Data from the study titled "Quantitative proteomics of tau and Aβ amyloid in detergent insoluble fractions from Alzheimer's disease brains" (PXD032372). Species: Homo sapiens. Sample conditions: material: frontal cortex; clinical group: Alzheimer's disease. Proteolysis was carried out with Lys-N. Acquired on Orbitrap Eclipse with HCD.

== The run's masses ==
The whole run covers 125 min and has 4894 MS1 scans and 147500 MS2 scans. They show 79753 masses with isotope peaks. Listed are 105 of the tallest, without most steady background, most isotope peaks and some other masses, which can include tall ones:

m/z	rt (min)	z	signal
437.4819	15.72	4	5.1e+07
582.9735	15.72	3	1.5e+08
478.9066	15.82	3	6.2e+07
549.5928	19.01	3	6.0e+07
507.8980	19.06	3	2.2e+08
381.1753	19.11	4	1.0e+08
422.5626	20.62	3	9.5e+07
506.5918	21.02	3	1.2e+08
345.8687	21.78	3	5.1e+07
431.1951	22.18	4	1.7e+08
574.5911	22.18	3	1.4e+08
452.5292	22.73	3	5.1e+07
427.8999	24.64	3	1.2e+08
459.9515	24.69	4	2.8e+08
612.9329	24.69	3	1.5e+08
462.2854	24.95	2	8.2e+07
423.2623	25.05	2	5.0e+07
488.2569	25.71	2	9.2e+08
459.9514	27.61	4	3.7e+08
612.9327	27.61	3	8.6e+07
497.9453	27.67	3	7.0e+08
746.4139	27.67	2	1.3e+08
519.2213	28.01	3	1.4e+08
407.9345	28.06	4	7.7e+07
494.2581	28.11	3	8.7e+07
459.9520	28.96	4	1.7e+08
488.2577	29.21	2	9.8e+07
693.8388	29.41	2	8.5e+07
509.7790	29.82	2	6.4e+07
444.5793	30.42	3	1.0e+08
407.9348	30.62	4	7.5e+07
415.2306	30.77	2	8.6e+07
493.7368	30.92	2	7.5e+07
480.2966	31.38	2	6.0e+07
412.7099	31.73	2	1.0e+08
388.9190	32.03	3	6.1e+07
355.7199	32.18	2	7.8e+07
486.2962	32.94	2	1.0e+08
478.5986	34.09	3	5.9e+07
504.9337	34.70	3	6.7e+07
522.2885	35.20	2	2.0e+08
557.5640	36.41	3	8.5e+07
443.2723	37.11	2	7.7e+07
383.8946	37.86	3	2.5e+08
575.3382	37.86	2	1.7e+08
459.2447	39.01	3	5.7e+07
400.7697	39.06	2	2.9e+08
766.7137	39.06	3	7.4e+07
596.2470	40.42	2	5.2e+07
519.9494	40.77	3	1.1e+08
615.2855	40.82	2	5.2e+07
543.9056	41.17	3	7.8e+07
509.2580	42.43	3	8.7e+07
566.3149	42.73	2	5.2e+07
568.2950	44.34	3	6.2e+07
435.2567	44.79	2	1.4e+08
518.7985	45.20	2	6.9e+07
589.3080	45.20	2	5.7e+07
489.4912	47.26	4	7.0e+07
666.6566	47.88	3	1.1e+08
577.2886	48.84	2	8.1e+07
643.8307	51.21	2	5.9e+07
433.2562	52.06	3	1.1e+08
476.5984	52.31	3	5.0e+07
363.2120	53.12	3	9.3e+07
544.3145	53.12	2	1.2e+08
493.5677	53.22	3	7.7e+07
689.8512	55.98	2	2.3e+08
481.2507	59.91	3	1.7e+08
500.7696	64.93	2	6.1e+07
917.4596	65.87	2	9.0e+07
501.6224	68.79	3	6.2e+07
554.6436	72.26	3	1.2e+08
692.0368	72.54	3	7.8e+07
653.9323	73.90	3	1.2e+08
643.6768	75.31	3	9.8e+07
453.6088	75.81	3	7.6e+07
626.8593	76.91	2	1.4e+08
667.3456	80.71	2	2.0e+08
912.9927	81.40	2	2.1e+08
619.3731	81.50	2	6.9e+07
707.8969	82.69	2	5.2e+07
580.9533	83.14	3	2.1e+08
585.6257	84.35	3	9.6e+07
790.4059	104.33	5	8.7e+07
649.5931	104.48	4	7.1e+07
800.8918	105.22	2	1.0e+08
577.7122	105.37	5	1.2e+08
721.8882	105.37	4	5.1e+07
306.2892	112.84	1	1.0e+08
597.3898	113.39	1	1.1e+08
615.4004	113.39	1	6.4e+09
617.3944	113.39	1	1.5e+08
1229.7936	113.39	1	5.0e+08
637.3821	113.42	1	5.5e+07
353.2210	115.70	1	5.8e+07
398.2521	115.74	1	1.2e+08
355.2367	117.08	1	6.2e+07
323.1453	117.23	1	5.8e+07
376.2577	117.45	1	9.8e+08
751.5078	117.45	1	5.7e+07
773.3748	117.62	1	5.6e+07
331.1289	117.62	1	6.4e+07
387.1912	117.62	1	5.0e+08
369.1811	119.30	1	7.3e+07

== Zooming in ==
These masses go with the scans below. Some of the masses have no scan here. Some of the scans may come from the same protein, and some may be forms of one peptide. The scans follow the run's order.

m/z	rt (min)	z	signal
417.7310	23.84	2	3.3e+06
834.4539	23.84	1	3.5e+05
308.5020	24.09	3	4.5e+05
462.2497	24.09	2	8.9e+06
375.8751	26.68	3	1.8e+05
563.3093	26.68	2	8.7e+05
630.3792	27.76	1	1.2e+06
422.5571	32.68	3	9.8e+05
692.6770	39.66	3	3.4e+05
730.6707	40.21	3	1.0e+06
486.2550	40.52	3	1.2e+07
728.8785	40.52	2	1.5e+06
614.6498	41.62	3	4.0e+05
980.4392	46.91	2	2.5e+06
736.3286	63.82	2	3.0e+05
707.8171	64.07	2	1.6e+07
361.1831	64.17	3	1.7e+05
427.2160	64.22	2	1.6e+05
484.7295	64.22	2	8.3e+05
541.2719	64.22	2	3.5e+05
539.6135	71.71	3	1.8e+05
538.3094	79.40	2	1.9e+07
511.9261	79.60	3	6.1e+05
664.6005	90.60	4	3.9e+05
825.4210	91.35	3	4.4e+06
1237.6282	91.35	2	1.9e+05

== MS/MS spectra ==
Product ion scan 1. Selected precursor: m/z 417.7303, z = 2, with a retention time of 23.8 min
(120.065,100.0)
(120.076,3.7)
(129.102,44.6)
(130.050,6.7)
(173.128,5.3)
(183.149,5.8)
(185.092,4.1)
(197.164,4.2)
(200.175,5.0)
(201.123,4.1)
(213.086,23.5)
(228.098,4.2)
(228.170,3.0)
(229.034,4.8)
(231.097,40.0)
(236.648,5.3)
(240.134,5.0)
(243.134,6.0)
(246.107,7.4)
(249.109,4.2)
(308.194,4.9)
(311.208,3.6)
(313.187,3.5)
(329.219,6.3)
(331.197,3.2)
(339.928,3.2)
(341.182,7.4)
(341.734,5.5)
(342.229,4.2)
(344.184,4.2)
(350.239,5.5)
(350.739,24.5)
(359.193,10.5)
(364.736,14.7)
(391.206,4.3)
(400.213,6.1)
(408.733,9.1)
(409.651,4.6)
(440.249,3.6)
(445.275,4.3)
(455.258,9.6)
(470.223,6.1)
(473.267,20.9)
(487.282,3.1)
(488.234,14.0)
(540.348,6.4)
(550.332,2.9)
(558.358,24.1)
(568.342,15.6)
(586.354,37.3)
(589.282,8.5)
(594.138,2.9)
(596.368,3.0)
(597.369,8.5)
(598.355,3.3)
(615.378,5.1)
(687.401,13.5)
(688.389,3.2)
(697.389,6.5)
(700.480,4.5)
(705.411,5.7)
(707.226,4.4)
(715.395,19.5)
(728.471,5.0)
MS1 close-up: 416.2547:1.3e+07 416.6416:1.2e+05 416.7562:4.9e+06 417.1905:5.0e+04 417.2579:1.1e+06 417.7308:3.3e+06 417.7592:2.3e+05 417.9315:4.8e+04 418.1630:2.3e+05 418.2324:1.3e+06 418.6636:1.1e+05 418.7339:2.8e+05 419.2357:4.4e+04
Peak identities: 120.07 = y1, 173.13 = internal VT-CO, 200.18 = a2, 201.12 = internal VT, 228.10 = internal TGS-H2O, 228.17 = b2, 231.10 = y2-H2O, 243.13 = internal LE, 246.11 = internal TGS, 249.11 = y2, 311.21 = b3-H2O, 329.22 = b3, 344.18 = y3-H2O, 359.19 = internal TGSL, 445.28 = a5, 455.26 = b5-H2O, 473.27 = b5, 488.23 = y5-H2O, 558.36 = a6, 568.34 = b6-H2O, 586.35 = b6, 589.28 = y6-H2O, 687.40 = a7, 697.39 = b7-H2O, 715.40 = b7
Ranked matches:
1) KVTGSLET | firm
Source protein: Non-selective voltage-gated ion channel VDAC1 (VDAC1, P21796)

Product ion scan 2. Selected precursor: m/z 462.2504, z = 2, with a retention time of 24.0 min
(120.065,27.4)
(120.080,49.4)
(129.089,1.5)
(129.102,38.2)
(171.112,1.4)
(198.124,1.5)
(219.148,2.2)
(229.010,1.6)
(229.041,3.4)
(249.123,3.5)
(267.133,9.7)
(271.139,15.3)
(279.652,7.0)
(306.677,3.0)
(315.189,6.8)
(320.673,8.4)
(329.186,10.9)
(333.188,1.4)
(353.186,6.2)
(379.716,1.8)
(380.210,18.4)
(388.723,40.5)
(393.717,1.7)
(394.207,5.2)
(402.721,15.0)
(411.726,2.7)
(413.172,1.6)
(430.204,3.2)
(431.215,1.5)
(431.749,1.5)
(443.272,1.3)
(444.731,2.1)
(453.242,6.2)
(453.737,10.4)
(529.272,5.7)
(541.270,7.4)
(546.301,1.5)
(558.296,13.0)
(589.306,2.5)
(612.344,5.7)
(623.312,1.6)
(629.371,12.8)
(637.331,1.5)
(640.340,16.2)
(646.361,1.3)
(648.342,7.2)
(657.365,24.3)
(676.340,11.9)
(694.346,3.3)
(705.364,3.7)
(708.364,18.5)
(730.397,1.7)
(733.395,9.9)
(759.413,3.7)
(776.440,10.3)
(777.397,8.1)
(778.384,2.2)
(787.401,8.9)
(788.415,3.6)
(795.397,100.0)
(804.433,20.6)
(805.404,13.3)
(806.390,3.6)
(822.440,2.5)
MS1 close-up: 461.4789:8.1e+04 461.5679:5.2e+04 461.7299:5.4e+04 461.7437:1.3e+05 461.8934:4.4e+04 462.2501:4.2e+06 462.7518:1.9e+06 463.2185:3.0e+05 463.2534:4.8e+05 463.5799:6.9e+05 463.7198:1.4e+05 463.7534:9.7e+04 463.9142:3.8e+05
Peak identities: 120.07 = y1, 120.08 = immonium F, 198.12 = b2-H2O, 249.12 = y2-H2O, 267.13 = y2, 271.14 = b5-NH3++, 279.65 = b5++, 320.67 = b6-NH3++, 329.19 = b6++, 393.72 = b7-H2O++, 394.21 = b7-NH3++, 402.72 = b7++, 430.20 = internal SARD, 443.27 = b4, 453.24 = precursor-H2O++, 453.74 = precursor-NH3++, 541.27 = b5-NH3, 558.30 = b5, 629.37 = a6, 637.33 = y5, 640.34 = b6-NH3, 657.37 = b6, 708.36 = y6, 776.44 = a7, 787.40 = b7-NH3, 795.40 = y7, 804.43 = b7
Ranked matches:
1) KSARDVFT | firm
Source protein: Non-selective voltage-gated ion channel VDAC1 (VDAC1, P21796)

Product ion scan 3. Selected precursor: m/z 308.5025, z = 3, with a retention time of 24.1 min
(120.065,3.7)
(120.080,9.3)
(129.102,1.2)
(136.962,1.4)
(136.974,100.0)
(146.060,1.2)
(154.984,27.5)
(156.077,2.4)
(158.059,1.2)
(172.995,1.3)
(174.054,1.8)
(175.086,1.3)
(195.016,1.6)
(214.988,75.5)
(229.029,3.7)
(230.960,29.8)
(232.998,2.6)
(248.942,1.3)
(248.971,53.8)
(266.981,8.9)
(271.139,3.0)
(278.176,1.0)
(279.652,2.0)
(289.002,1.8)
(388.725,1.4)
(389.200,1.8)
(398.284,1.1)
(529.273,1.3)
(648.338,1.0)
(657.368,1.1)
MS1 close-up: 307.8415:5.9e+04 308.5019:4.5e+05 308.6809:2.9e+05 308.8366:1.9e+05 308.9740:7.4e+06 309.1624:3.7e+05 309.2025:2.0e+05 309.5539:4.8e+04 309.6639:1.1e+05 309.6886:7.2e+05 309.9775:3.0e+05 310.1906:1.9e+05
The same neutral mass as scan 2, at another charge and at about the same time. Shared peaks include that scan's b5++, b6 and y1.
Peak identities: 120.07 = y1, 120.08 = immonium F, 271.14 = b5-NH3++, 279.65 = b5++, 389.20 = y7-H2O++, 657.37 = b6
Ranked matches:
1) KSARDVFT | good
Source protein: Non-selective voltage-gated ion channel VDAC1 (VDAC1, P21796)

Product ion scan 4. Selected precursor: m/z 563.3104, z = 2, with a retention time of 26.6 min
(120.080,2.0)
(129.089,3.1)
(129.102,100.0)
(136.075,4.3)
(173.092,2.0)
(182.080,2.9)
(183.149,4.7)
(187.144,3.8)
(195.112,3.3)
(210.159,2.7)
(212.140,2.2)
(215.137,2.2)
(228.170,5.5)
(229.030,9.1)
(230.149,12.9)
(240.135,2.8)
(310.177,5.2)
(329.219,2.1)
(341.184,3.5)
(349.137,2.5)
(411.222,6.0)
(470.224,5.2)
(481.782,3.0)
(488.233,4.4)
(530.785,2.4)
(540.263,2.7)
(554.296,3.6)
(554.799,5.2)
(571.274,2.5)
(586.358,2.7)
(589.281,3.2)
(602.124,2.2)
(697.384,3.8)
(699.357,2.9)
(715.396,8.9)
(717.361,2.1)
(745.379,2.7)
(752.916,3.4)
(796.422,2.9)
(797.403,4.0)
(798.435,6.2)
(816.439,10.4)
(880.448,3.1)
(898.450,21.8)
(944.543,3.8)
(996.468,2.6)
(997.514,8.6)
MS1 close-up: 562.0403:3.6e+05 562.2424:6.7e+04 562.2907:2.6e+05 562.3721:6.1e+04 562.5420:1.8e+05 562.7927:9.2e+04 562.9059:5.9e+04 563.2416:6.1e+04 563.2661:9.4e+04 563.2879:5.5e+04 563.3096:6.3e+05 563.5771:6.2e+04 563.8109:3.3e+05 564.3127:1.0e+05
Compared with scan 1, the neutral mass is about 291.16 Da heavier. Shared peaks include that scan's b2, b3, b6 and b7. Shifted by that mass: scan 1's y1 to 411.22 (y3 here), y2 to 540.26 (y4 here).
Peak identities: 136.08 = immonium Y, 182.08 = y1, 210.16 = b2-H2O, 228.17 = b2, 310.18 = y2, 329.22 = b3, 411.22 = y3, 540.26 = y4, 554.30 = precursor-H2O++, 554.80 = precursor-NH3++, 586.36 = b6, 697.38 = b7-H2O, 715.40 = b7, 797.40 = y7, 798.44 = b8-H2O, 816.44 = b8, 880.45 = y8-H2O, 898.45 = y8, 944.54 = b9, 997.51 = y9
Ranked matches:
1) KVTGSLETKY | firm
Source protein: Non-selective voltage-gated ion channel VDAC1 (VDAC1, P21796)

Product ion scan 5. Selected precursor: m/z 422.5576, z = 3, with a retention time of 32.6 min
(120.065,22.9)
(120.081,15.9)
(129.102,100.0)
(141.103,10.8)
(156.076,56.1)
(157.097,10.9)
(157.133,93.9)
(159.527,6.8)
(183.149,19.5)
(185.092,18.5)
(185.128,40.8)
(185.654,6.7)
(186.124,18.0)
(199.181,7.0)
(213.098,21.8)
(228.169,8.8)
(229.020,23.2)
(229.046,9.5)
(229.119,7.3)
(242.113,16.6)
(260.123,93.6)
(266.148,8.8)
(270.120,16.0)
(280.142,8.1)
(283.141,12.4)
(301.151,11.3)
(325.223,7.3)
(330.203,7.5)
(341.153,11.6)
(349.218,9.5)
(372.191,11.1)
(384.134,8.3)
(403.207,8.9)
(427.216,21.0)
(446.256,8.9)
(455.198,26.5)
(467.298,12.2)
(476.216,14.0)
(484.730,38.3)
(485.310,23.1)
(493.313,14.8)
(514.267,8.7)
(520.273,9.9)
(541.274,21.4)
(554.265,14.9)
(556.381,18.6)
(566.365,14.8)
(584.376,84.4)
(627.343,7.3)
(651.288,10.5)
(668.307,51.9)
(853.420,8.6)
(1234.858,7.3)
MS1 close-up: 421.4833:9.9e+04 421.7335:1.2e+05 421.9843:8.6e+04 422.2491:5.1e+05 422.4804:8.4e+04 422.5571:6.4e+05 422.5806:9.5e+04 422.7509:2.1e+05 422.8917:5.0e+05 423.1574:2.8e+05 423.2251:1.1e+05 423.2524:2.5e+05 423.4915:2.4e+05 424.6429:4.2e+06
Peak identities: 156.08 = y1, 157.13 = a2, 185.13 = b2, 213.10 = y2, 270.12 = y3, 301.15 = internal DGK, 341.15 = y4, 427.22 = y9++, 455.20 = y5, 476.22 = y10-NH3++, 484.73 = y10++, 541.27 = y11++, 554.27 = y6, 651.29 = y7-NH3, 668.31 = y7, 853.42 = y9
Ranked matches:
1) ALLDGKNVNAGGH | firm
Source protein: Non-selective voltage-gated ion channel VDAC1 (VDAC1, P21796)

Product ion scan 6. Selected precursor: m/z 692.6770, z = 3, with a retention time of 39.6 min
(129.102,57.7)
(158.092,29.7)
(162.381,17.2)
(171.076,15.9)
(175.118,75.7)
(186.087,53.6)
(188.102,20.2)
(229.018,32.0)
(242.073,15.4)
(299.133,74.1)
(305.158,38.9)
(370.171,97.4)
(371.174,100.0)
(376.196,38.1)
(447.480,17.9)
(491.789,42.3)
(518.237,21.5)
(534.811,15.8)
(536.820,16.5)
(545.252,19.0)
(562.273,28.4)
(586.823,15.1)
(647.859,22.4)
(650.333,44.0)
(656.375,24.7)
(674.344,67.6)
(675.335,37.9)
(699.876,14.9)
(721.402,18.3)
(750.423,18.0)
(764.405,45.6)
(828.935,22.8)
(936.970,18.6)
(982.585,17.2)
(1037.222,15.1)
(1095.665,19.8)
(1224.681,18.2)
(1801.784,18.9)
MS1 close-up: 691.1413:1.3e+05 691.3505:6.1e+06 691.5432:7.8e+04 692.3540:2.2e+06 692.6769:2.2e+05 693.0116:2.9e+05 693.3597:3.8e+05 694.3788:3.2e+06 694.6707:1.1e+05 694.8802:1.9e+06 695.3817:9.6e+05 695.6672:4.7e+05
Peak identities: 186.09 = y2-H2O, 491.79 = b9++, 647.86 = b12-NH3++, 656.38 = b12++, 699.88 = b13++, 764.41 = b14++, 828.94 = b15++, 936.97 = b17++, 982.59 = b9, 1095.67 = b10
Ranked matches:
1) KQLRSGALQIESSEETDQG | good
Source protein: Isoform PTPS-MEA of Receptor-type tyrosine-protein phosphatase S (PTPRS, Q13332-2)

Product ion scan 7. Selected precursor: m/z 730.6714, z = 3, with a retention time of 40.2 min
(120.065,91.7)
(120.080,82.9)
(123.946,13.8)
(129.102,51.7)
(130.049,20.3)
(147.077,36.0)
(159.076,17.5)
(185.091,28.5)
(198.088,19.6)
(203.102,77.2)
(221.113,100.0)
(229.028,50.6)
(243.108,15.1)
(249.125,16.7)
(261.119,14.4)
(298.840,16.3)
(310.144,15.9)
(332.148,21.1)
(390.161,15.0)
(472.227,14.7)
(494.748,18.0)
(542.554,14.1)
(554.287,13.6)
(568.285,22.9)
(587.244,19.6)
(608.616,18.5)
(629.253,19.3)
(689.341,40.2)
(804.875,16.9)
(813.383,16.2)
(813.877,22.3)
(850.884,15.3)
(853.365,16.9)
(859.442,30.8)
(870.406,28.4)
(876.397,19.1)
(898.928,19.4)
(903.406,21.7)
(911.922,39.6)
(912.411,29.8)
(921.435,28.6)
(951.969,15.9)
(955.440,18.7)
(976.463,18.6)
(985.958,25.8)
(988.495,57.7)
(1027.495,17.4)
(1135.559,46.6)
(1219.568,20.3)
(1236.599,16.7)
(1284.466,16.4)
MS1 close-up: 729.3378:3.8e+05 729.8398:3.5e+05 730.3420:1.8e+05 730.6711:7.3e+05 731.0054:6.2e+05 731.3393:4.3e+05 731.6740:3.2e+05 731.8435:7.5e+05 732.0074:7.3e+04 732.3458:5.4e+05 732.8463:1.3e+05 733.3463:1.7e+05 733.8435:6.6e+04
Peak identities: 120.07 = y1, 120.08 = immonium F, 159.08 = internal SA, 203.10 = y2-H2O, 221.11 = y2, 249.13 = internal FT, 332.15 = y3-H2O, 494.75 = b9++, 568.29 = b10++, 689.34 = b6, 804.88 = b16-NH3++, 813.38 = b16++, 813.88 = b16++ M+1, 859.44 = b8, 870.41 = b17++, 911.92 = b18-H2O++, 912.41 = b18-NH3++, 976.46 = b19-H2O++, 988.50 = b9, 1135.56 = b10, 1219.57 = b11-NH3, 1236.60 = b11
Ranked matches:
1) KTKSEN(+0.98)GLEFTSSGSANTETT | good
Source protein: Non-selective voltage-gated ion channel VDAC1 (VDAC1, P21796)

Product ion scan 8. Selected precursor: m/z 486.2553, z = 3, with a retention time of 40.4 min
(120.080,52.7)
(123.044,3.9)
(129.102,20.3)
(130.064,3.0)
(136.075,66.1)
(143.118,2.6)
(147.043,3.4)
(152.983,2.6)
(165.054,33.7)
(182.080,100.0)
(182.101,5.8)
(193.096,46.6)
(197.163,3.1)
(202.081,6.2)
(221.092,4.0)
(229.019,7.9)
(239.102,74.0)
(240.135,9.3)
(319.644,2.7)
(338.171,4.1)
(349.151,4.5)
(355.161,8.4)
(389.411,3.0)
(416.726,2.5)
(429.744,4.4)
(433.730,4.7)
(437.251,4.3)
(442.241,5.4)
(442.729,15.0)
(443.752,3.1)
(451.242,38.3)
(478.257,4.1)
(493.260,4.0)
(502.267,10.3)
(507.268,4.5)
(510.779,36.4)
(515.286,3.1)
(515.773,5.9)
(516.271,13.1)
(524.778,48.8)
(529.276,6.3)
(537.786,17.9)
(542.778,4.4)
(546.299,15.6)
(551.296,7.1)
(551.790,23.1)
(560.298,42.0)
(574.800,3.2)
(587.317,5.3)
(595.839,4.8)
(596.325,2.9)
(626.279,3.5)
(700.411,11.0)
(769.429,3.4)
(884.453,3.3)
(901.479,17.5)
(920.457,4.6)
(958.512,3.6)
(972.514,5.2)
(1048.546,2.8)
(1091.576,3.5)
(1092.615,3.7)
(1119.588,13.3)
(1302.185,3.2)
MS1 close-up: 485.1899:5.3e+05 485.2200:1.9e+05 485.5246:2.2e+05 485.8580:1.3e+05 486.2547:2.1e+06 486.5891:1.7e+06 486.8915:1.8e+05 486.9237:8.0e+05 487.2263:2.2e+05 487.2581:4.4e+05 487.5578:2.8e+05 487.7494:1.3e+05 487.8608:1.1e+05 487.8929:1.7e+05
Peak identities: 120.08 = immonium F, 136.08 = immonium Y, 182.08 = y1, 202.08 = internal SN, 221.09 = y2-H2O, 239.10 = y2, 338.17 = y3, 349.15 = internal SNF, 442.24 = b8-H2O++, 442.73 = b8-NH3++, 451.24 = b8++, 515.77 = b9-H2O++, 516.27 = b9-NH3++, 524.78 = b9++, 551.30 = b10-H2O++, 551.79 = b10-NH3++, 560.30 = b10++, 700.41 = b6, 769.43 = b7-H2O, 884.45 = b8-NH3, 901.48 = b8, 1048.55 = b9, 1119.59 = b10
Ranked matches:
1) KSRVTQSNFAVGY | firm
Source protein: Non-selective voltage-gated ion channel VDAC1 (VDAC1, P21796)

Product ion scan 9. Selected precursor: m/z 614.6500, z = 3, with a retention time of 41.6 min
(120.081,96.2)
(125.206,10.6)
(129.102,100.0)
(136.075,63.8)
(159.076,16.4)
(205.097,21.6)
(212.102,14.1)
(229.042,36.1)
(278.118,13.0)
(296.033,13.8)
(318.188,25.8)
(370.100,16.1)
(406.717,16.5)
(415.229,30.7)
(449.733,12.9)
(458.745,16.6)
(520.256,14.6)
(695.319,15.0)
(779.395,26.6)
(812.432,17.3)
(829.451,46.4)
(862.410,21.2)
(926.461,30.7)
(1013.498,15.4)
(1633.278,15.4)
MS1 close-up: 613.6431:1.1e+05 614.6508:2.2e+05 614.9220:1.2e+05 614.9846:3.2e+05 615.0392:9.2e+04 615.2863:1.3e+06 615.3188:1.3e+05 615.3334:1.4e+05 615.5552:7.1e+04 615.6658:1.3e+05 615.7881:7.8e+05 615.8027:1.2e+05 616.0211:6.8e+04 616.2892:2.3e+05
Peak identities: 120.08 = immonium F, 159.08 = internal TG, 212.10 = internal PN, 406.72 = y8-NH3++, 415.23 = y8++, 458.75 = y9++, 779.40 = b7, 812.43 = y8-NH3, 829.45 = y8, 926.46 = b8, 1013.50 = b9
Ranked matches:
1) KLTFDSSFSPNTGKKNA | tentative
Source protein: Non-selective voltage-gated ion channel VDAC1 (VDAC1, P21796), if the peptide is right

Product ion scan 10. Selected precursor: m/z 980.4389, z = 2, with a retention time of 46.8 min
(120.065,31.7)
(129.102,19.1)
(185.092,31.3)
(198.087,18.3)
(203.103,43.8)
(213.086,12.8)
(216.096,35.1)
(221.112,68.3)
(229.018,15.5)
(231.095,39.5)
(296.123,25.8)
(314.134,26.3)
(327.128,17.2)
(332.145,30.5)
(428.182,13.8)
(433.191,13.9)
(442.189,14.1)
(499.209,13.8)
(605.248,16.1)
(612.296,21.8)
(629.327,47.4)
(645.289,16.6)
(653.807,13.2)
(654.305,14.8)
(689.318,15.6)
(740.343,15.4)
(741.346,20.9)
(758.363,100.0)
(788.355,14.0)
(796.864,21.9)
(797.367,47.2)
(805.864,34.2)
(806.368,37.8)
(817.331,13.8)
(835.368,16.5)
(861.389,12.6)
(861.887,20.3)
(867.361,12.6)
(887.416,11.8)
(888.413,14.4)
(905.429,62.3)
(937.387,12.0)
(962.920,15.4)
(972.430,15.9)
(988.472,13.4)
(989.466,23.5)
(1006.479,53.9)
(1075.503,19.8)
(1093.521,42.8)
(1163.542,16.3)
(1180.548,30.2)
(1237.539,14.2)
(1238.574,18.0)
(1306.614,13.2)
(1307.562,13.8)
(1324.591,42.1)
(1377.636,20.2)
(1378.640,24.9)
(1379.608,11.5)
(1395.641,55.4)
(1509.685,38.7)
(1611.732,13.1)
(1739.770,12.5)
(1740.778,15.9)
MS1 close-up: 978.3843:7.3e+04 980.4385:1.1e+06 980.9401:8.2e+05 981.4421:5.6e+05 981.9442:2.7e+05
Relative to scan 7, the neutral mass is about 230.13 Da lighter. Recurring here: that scan's y1 and y2. Moved by the same mass: that scan's b8 to 629.33 (b6 here), b9 to 758.36 (b7 here), b10 to 905.43 (b8 here), b11 to 1006.48 (b9 here).
Peak identities: 120.07 = y1, 198.09 = internal NT-H2O, 203.10 = y2-H2O, 213.09 = internal TE-H2O, 216.10 = internal NT, 221.11 = y2, 231.10 = internal TE, 332.15 = y3-H2O, 433.19 = y4-H2O, 442.19 = b4-NH3, 499.21 = b5-NH3, 612.30 = b6-NH3, 629.33 = b6, 653.81 = b13-H2O++, 654.31 = b13-H2O++ M+1, 689.32 = b14-H2O++, 740.34 = b7-H2O, 741.35 = b7-NH3, 758.36 = b7, 796.86 = b16-H2O++, 797.37 = b16-NH3++, 805.86 = b16++, 806.37 = b16++ M+1, 861.39 = b17-H2O++, 861.89 = b17-NH3++, 867.36 = y9, 887.42 = b8-H2O, 888.41 = b8-NH3, 905.43 = b8, 937.39 = y10-NH3, 988.47 = b9-H2O, 989.47 = b9-NH3, 1006.48 = b9, 1075.50 = b10-H2O, 1093.52 = b10, 1163.54 = b11-NH3, 1180.55 = b11, 1306.61 = b13-H2O, 1307.56 = b13-NH3, 1324.59 = b13, 1377.64 = b14-H2O, 1378.64 = b14-NH3, 1395.64 = b14, 1509.69 = b15, 1739.77 = b17, 1740.78 = b17 M+1
Ranked matches:
1) KSENGLEFTSSGSANTETT | firm
Source protein: Non-selective voltage-gated ion channel VDAC1 (VDAC1, P21796)

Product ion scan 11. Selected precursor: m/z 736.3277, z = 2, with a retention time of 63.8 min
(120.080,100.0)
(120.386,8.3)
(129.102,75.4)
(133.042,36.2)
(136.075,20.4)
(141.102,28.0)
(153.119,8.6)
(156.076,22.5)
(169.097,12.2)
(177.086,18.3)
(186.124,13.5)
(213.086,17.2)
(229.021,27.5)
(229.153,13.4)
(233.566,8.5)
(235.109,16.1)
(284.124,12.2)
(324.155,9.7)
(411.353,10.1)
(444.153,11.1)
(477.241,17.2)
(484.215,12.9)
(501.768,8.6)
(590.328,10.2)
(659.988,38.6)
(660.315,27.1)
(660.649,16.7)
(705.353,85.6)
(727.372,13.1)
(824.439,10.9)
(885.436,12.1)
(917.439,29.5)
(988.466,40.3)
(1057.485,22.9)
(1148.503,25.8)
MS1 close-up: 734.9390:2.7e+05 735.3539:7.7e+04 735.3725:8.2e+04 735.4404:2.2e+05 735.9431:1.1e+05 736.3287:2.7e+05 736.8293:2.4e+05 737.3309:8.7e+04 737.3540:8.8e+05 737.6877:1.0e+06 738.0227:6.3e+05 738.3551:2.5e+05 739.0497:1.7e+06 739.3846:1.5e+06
Peak identities: 120.08 = immonium F, 133.04 = immonium C(cam), 136.08 = immonium Y, 177.09 = y2, 186.12 = b1, 213.09 = internal DP, 235.11 = internal FS, 284.12 = internal PDA, 324.16 = y3, 444.15 = internal PDAC(+57.02), 477.24 = b3, 590.33 = b4, 705.35 = b5, 917.44 = b7, 988.47 = b8, 1148.50 = b9
Ranked matches:
1) (+57.02)-KYQIDPDAC(+57.02)FSA | fair
2) K(+57.02)YQIDPDAC(+57.02)FSA | speculative
Source protein: Non-selective voltage-gated ion channel VDAC1 (VDAC1, P21796)

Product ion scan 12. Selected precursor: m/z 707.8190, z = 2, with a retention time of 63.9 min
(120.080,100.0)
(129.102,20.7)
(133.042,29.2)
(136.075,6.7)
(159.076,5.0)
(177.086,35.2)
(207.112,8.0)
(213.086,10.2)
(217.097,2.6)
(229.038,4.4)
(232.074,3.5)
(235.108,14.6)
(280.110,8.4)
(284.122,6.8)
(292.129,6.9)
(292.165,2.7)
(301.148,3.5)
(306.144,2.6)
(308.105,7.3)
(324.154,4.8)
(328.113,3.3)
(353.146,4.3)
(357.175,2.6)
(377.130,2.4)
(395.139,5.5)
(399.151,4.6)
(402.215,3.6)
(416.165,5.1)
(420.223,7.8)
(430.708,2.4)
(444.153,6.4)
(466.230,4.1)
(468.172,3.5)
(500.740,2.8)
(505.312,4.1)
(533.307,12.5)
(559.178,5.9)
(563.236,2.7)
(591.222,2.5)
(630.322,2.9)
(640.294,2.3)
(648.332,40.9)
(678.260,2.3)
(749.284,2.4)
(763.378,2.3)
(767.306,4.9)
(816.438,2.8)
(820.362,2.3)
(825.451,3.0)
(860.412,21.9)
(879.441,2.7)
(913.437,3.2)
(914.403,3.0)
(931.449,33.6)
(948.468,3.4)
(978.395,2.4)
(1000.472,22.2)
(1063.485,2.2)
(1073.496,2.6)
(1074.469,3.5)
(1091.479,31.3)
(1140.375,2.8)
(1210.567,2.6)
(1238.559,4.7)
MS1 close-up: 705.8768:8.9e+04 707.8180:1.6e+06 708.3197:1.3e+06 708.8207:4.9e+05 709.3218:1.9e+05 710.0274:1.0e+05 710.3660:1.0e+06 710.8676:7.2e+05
Peak identities: 120.08 = immonium F, 133.04 = immonium C(cam), 136.08 = immonium Y, 159.08 = y2-H2O, 177.09 = y2, 207.11 = internal FS-CO, 213.09 = internal DP, 217.10 = internal FS-H2O, 232.07 = internal AC(+57.02), 235.11 = internal FS, 280.11 = internal C(+57.02)F-CO, 284.12 = internal PDA, 292.13 = internal YQ, 292.17 = b2, 306.14 = y3-H2O, 308.11 = internal C(+57.02)F, 324.15 = y3, 328.11 = internal DPD, 357.18 = internal QID, 395.14 = internal C(+57.02)FS, 399.15 = internal DPDA, 402.22 = b3-H2O, 420.22 = b3, 430.71 = b7++, 444.15 = internal PDAC(+57.02), 466.23 = b8++, 505.31 = a4, 533.31 = b4, 591.22 = internal PDAC(+57.02)F, 630.32 = b5-H2O, 648.33 = b5, 749.28 = y7-H2O, 767.31 = y7, 860.41 = b7, 913.44 = b8-H2O, 931.45 = b8, 1063.49 = a9, 1091.48 = b9, 1238.56 = b10
Ranked matches:
1) KYQIDPDAC(+57.02)FSA | firm
Source protein: Non-selective voltage-gated ion channel VDAC1 (VDAC1, P21796)

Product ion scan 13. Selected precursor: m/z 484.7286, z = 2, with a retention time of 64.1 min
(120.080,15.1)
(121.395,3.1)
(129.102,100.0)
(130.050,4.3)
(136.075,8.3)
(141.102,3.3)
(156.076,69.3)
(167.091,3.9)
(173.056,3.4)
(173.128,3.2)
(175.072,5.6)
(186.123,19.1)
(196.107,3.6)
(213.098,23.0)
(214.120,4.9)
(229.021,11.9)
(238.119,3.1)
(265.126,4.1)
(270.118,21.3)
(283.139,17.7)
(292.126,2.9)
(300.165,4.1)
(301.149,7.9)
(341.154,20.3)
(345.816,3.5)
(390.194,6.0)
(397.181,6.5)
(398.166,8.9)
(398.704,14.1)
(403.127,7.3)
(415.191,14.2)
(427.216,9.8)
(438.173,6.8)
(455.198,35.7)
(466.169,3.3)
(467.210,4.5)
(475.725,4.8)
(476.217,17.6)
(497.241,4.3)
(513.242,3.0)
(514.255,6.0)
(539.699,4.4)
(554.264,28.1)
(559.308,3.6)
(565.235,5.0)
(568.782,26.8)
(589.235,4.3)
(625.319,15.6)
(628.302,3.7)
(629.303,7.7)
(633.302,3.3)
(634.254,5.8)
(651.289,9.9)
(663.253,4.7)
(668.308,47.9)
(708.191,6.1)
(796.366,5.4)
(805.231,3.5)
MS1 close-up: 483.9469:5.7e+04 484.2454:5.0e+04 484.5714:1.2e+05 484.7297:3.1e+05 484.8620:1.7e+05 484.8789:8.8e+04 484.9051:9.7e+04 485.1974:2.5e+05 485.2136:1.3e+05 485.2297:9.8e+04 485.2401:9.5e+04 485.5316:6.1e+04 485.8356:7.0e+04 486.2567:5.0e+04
Against scan 5, the neutral mass is about 297.21 Da lighter. The peaks in common include that scan's y1, y2, y3, y4, y5, y6, y7 and y9++.
Peak identities: 156.08 = y1, 173.06 = b2, 186.12 = internal GK, 213.10 = y2, 270.12 = y3, 283.14 = b3-H2O, 300.17 = internal GKN, 301.15 = b3, 341.15 = y4, 390.19 = y8-NH3++, 397.18 = b4-H2O, 398.17 = b4-NH3, 398.70 = y8++, 415.19 = b4, 427.22 = y9++, 438.17 = y5-NH3, 455.20 = y5, 475.73 = precursor-H2O++, 476.22 = precursor-NH3++, 514.26 = b5, 554.26 = y6, 628.30 = b6, 651.29 = y7-NH3, 668.31 = y7
Ranked matches:
1) DGKNVNAGGH | firm
Source protein: Non-selective voltage-gated ion channel VDAC1 (VDAC1, P21796)

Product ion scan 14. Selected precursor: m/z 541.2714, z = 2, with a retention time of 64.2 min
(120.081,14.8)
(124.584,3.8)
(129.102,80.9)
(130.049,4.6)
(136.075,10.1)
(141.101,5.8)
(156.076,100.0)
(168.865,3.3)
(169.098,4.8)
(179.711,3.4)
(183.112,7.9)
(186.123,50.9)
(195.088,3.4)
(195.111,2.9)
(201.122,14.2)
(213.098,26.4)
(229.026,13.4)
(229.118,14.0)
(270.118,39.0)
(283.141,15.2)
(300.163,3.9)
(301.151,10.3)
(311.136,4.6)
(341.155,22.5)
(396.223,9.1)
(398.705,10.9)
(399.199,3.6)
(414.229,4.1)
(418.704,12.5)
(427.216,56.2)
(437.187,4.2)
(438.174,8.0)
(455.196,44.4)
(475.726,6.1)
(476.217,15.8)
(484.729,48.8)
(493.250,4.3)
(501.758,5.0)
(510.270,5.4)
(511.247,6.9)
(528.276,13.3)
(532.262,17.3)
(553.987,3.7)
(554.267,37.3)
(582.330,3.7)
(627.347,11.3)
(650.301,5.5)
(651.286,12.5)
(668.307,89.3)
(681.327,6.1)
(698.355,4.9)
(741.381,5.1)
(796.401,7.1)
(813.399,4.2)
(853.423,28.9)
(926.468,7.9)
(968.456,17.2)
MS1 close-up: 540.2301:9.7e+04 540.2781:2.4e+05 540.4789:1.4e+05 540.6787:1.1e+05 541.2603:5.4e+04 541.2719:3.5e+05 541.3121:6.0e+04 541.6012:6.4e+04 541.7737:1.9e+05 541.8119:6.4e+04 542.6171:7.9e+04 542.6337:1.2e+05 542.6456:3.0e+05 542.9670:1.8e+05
Relative to scan 13, the neutral mass is about 113.09 Da heavier. The two peak together, so the shorter may have broken off the longer in the ion source. Shared peaks include scan 13's y2, y3, y4, y5, y6, y7, y8++ and y9++. Shifted by that mass: that scan's b3 to 414.23 (b4 here), b4 to 528.28 (b5 here), b5 to 627.35 (b6 here), b6 to 741.38 (b7 here).
Peak identities: 156.08 = y1, 186.12 = internal GK, 195.09 = y2-H2O, 201.12 = a2, 213.10 = y2, 229.12 = b2, 270.12 = y3, 300.16 = internal GKN, 301.15 = internal DGK, 341.16 = y4, 396.22 = b4-H2O, 398.71 = y8++, 399.20 = internal NVNA, 414.23 = b4, 418.70 = y9-NH3++, 427.22 = y9++, 438.17 = y5-NH3, 455.20 = y5, 475.73 = y10-H2O++, 476.22 = y10-NH3++, 484.73 = y10++, 510.27 = b5-H2O, 511.25 = b5-NH3, 528.28 = b5, 532.26 = precursor-H2O++, 554.27 = y6, 627.35 = b6, 651.29 = y7-NH3, 668.31 = y7, 741.38 = b7, 796.40 = y8, 853.42 = y9, 926.47 = b10, 968.46 = y10
Ranked matches:
1) LDGKNVNAGGH | firm
Source protein: Non-selective voltage-gated ion channel VDAC1 (VDAC1, P21796)

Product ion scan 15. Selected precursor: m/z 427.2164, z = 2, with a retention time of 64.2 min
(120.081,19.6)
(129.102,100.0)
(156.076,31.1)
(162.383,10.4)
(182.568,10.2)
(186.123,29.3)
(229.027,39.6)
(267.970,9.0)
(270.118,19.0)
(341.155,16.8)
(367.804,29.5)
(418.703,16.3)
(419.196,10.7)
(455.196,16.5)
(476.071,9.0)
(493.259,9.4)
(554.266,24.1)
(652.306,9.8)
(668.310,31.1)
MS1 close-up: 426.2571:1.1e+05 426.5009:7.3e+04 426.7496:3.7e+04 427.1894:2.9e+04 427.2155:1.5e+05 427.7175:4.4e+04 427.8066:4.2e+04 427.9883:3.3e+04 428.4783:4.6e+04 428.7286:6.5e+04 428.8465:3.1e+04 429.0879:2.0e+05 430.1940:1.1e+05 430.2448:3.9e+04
Against scan 13, the neutral mass is about 115.02 Da lighter. The two peak together, so the shorter may have broken off the longer in the ion source. Recurring here: that scan's y1, y3, y4, y5, y6 and y7. Moved by the same mass: scan 13's b3 to 186.12 (b2 here).
Peak identities: 156.08 = y1, 186.12 = b2, 270.12 = y3, 341.16 = y4, 418.70 = precursor-NH3++, 455.20 = y5, 554.27 = y6, 668.31 = y7
Ranked matches:
1) GKNVNAGGH | firm
Source protein: Non-selective voltage-gated ion channel VDAC1 (VDAC1, P21796)

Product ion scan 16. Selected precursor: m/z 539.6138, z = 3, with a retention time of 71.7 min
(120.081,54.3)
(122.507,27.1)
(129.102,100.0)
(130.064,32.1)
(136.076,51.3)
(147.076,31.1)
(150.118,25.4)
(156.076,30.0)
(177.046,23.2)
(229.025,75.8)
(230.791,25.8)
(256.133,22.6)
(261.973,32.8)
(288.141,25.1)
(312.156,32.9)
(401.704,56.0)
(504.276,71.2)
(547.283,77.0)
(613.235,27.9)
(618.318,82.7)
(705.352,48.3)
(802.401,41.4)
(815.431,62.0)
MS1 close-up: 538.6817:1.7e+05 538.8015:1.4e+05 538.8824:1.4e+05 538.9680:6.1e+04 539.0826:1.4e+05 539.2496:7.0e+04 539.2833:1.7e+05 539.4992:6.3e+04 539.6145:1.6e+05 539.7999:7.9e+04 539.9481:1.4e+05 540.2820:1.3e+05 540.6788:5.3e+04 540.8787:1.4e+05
Peak identities: 120.08 = immonium F, 312.16 = internal PVD, 401.70 = y8++, 504.28 = b4, 547.28 = y5, 618.32 = y6, 705.35 = y7, 802.40 = y8, 815.43 = b7
Ranked matches:
1) KDFLPVDPSASN(+0.98)GRI | fair
Source protein: Isoform PTPS-MEA of Receptor-type tyrosine-protein phosphatase S (PTPRS, Q13332-2) (or a close relative), if the peptide is right

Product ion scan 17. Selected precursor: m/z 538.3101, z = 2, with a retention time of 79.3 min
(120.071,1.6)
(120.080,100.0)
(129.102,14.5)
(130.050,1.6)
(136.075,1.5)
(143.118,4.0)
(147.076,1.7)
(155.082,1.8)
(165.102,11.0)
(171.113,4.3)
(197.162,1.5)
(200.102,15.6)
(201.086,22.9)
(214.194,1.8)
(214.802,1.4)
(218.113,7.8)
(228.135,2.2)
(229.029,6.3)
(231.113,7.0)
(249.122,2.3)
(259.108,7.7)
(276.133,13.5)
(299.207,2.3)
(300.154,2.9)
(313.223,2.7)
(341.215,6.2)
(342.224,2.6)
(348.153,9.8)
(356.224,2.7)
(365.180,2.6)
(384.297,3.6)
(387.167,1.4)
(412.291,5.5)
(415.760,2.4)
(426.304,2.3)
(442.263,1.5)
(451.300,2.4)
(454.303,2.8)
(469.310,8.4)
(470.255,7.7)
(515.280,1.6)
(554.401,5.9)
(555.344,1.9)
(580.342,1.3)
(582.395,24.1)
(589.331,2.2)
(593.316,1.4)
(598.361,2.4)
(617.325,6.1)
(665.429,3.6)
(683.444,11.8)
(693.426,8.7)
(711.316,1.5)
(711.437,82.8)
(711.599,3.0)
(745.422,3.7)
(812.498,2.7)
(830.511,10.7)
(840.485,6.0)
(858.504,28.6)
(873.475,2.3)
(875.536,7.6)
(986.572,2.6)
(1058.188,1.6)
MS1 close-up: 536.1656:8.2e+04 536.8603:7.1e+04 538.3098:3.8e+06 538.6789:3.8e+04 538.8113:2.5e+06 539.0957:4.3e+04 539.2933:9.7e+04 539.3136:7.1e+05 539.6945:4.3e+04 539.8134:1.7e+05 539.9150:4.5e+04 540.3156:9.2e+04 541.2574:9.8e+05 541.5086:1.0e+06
Peak identities: 120.08 = immonium F, 143.12 = internal LG-CO, 171.11 = internal LG, 200.10 = y2-H2O, 201.09 = y2-NH3, 214.19 = a2, 218.11 = y2, 228.14 = internal GLG, 276.13 = internal FQ, 299.21 = b3, 300.15 = internal GLE, 341.22 = internal LGLG, 348.15 = y3-NH3, 356.22 = b7++, 365.18 = y3, 384.30 = a4, 412.29 = b4, 451.30 = b5-H2O, 469.31 = b5, 554.40 = a6, 582.40 = b6, 683.44 = a7, 693.43 = b7-H2O, 711.44 = b7, 830.51 = a8, 858.50 = b8, 986.57 = b9
Ranked matches:
1) KLGLGLEFQA | firm
Source protein: Non-selective voltage-gated ion channel VDAC1 (VDAC1, P21796)

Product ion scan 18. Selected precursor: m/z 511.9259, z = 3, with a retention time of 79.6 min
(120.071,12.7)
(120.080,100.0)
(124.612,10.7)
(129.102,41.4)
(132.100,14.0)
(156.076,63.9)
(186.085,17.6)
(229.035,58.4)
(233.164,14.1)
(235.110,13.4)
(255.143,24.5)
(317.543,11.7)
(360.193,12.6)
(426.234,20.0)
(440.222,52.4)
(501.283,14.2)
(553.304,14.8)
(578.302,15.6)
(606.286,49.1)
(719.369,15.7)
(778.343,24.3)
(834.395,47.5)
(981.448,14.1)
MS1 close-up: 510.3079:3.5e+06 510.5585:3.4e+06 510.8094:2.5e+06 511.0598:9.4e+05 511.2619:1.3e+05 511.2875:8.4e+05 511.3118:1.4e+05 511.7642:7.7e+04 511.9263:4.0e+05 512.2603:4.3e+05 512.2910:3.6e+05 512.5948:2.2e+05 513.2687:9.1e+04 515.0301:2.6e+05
Peak identities: 120.08 = immonium F, 156.08 = y1, 186.09 = internal GQ, 255.14 = y2, 440.22 = y4, 553.30 = y5, 606.29 = b6, 719.37 = b7, 834.40 = b8
Ranked matches:
1) KSGEGFIDFIGQVH | firm
Source protein: Isoform PTPS-MEA of Receptor-type tyrosine-protein phosphatase S (PTPRS, Q13332-2) (or a close relative)

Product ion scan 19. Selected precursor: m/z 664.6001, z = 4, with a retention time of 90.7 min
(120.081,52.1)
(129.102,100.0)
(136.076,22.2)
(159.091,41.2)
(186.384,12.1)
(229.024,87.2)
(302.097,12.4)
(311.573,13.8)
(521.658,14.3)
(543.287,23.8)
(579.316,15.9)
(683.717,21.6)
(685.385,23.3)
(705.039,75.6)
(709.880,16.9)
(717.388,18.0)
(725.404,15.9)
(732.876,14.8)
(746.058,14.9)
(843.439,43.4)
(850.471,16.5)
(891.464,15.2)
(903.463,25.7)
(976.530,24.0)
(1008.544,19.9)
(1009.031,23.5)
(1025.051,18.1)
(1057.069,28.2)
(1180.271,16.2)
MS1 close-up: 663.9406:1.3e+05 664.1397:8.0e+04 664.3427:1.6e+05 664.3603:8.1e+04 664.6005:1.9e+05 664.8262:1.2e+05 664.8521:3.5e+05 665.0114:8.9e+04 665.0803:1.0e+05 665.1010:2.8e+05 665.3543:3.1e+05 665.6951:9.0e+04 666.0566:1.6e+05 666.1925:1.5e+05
Peak identities: 136.08 = immonium Y, 159.09 = immonium W, 302.10 = internal EGD, 543.29 = b5, 579.32 = y9++, 705.04 = y16+++, 717.39 = y11++, 850.47 = b8, 903.46 = y13++, 976.53 = b16++, 1008.54 = y15++, 1057.07 = y16++
Ranked matches:
1) KEGDLPPLWWYIVTRPRERPM(+15.99) | good
Source protein: NADH dehydrogenase [ubiquinone] 1 beta subcomplex subunit 9 (NDUFB9, Q9Y6M9)

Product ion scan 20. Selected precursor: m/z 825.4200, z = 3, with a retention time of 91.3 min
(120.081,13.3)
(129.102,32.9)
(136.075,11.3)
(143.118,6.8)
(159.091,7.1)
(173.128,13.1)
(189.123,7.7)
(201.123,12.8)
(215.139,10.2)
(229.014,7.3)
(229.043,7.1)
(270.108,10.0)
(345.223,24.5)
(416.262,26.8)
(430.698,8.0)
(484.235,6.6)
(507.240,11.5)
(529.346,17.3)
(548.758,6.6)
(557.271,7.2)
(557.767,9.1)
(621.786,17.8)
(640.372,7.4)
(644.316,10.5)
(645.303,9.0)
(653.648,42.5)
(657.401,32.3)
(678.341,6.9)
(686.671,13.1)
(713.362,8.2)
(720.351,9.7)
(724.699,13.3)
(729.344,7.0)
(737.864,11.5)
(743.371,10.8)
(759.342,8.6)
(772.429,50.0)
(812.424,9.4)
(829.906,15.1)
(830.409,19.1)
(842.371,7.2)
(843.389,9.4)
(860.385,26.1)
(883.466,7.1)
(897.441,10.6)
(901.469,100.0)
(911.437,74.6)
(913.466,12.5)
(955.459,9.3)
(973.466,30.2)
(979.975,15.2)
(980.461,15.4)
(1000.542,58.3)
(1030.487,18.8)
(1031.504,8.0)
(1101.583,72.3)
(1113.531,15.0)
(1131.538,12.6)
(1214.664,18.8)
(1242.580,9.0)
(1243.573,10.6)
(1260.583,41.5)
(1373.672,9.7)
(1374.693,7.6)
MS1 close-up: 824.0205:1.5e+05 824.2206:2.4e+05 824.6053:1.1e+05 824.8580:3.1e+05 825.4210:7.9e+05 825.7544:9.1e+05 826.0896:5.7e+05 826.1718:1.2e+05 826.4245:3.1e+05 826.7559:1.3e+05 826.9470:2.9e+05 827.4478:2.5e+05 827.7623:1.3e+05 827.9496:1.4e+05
Peak identities: 159.09 = immonium W, 173.13 = internal TV-CO, 189.12 = y2, 201.12 = internal TV, 215.14 = internal TL, 345.22 = y3, 416.26 = y4, 430.70 = b7++, 507.24 = b9-NH3++, 529.35 = y5, 557.27 = b10-H2O++, 557.77 = b10-NH3++, 621.79 = b11-H2O++, 640.37 = y6-NH3, 645.30 = b5, 657.40 = y6, 678.34 = b12-H2O++, 729.34 = b13-NH3++, 737.86 = b13++, 759.34 = b6, 772.43 = y7, 842.37 = b7-H2O, 843.39 = b15-NH3++, 860.39 = b7, 883.47 = y8-H2O, 901.47 = y8, 955.46 = b8-H2O, 973.47 = b8, 1000.54 = y9, 1030.49 = b9, 1101.58 = y10, 1113.53 = b10-H2O, 1131.54 = b10, 1214.66 = y11, 1242.58 = b11-H2O, 1243.57 = b11-NH3, 1260.58 = b11, 1373.67 = b12
Ranked matches:
1) KWNTDNTLGTEITVEDQLARGL | firm
Source protein: Non-selective voltage-gated ion channel VDAC1 (VDAC1, P21796)

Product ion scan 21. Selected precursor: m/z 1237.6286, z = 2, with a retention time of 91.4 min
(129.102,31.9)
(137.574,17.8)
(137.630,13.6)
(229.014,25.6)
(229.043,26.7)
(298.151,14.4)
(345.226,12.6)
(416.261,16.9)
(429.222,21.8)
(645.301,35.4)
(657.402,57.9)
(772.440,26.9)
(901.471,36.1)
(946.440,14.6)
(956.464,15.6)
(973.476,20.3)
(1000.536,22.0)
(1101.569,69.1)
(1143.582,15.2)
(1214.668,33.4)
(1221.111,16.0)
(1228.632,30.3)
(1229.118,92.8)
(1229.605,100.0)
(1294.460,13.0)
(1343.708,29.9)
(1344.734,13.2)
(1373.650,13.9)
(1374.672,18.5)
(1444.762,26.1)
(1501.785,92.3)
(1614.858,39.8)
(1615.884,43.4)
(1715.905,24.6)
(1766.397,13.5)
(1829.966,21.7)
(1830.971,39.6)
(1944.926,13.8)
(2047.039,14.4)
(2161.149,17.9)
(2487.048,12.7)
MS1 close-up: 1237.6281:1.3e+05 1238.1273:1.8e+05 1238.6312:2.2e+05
Same neutral mass as scan 20, at another charge and at about the same time. Recurring here: that scan's y3, y4, y6, y7, y8, y9, y10 and y11.
Peak identities: 298.15 = b2-NH3, 345.23 = y3, 416.26 = y4, 429.22 = b3, 645.30 = b5, 657.40 = y6, 772.44 = y7, 901.47 = y8, 956.46 = b8-NH3, 973.48 = b8, 1000.54 = y9, 1101.57 = y10, 1143.58 = b20++, 1214.67 = y11, 1228.63 = precursor-H2O++, 1229.12 = precursor-NH3++, 1343.71 = y12, 1373.65 = b12, 1444.76 = y13, 1501.79 = y14, 1614.86 = y15, 1715.91 = y16, 1829.97 = y17, 1830.97 = y17 M+1
Ranked matches:
1) KWNTDNTLGTEITVEDQLARGL | firm
Source protein: Non-selective voltage-gated ion channel VDAC1 (VDAC1, P21796)

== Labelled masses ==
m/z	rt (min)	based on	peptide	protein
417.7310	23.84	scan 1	KVTGSLET	VDAC1
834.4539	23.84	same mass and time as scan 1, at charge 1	KVTGSLET	VDAC1
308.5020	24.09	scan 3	KSARDVFT	VDAC1
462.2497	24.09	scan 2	KSARDVFT	VDAC1
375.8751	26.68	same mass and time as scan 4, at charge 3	KVTGSLETKY	VDAC1
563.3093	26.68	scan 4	KVTGSLETKY	VDAC1
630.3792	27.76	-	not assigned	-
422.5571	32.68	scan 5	ALLDGKNVNAGGH	VDAC1
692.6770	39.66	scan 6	KQLRSGALQIESSEETDQG	PTPRS
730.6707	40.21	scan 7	KTKSEN(+0.98)GLEFTSSGSANTETT	VDAC1
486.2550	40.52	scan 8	KSRVTQSNFAVGY	VDAC1
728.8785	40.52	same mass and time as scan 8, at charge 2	KSRVTQSNFAVGY	VDAC1
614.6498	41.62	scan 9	KLTFDSSFSPNTGKKNA (uncertain)	VDAC1, if the peptide is right
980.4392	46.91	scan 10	KSENGLEFTSSGSANTETT	VDAC1
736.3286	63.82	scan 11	(+57.02)-KYQIDPDAC(+57.02)FSA (site uncertain)	VDAC1
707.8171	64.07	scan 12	KYQIDPDAC(+57.02)FSA	VDAC1
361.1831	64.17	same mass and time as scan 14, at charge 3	LDGKNVNAGGH	VDAC1
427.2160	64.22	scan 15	GKNVNAGGH	VDAC1
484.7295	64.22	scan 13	DGKNVNAGGH	VDAC1
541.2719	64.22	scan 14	LDGKNVNAGGH	VDAC1
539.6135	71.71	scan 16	KDFLPVDPSASN(+0.98)GRI (uncertain)	PTPRS (or a close relative), if the peptide is right
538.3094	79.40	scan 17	KLGLGLEFQA	VDAC1
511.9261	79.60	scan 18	KSGEGFIDFIGQVH	PTPRS (or a close relative)
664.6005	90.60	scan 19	KEGDLPPLWWYIVTRPRERPM(+15.99)	NDUFB9
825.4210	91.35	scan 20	KWNTDNTLGTEITVEDQLARGL	VDAC1
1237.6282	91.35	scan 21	KWNTDNTLGTEITVEDQLARGL	VDAC1

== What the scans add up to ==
- Scans 1, 2, 3, 4, 5, 7, 8, 10, 11, 12, 13, 14, 15, 17, 20 and 21: 13 peptides of Non-selective voltage-gated ion channel VDAC1 (VDAC1, P21796). These scans cover residues 12-19, 32-62, 74-95, 161-173, 224-235 and 261-283 of its 283 residues. Scan 9 may belong here too.
- Scans 6 and 18: 2 peptides of Isoform PTPS-MEA of Receptor-type tyrosine-protein phosphatase S (PTPRS, Q13332-2). These scans cover residues 185-203 and 1842-1855 of its 1939 residues. 1 of the peptides could also come from a close relative. Scan 16 may belong here too.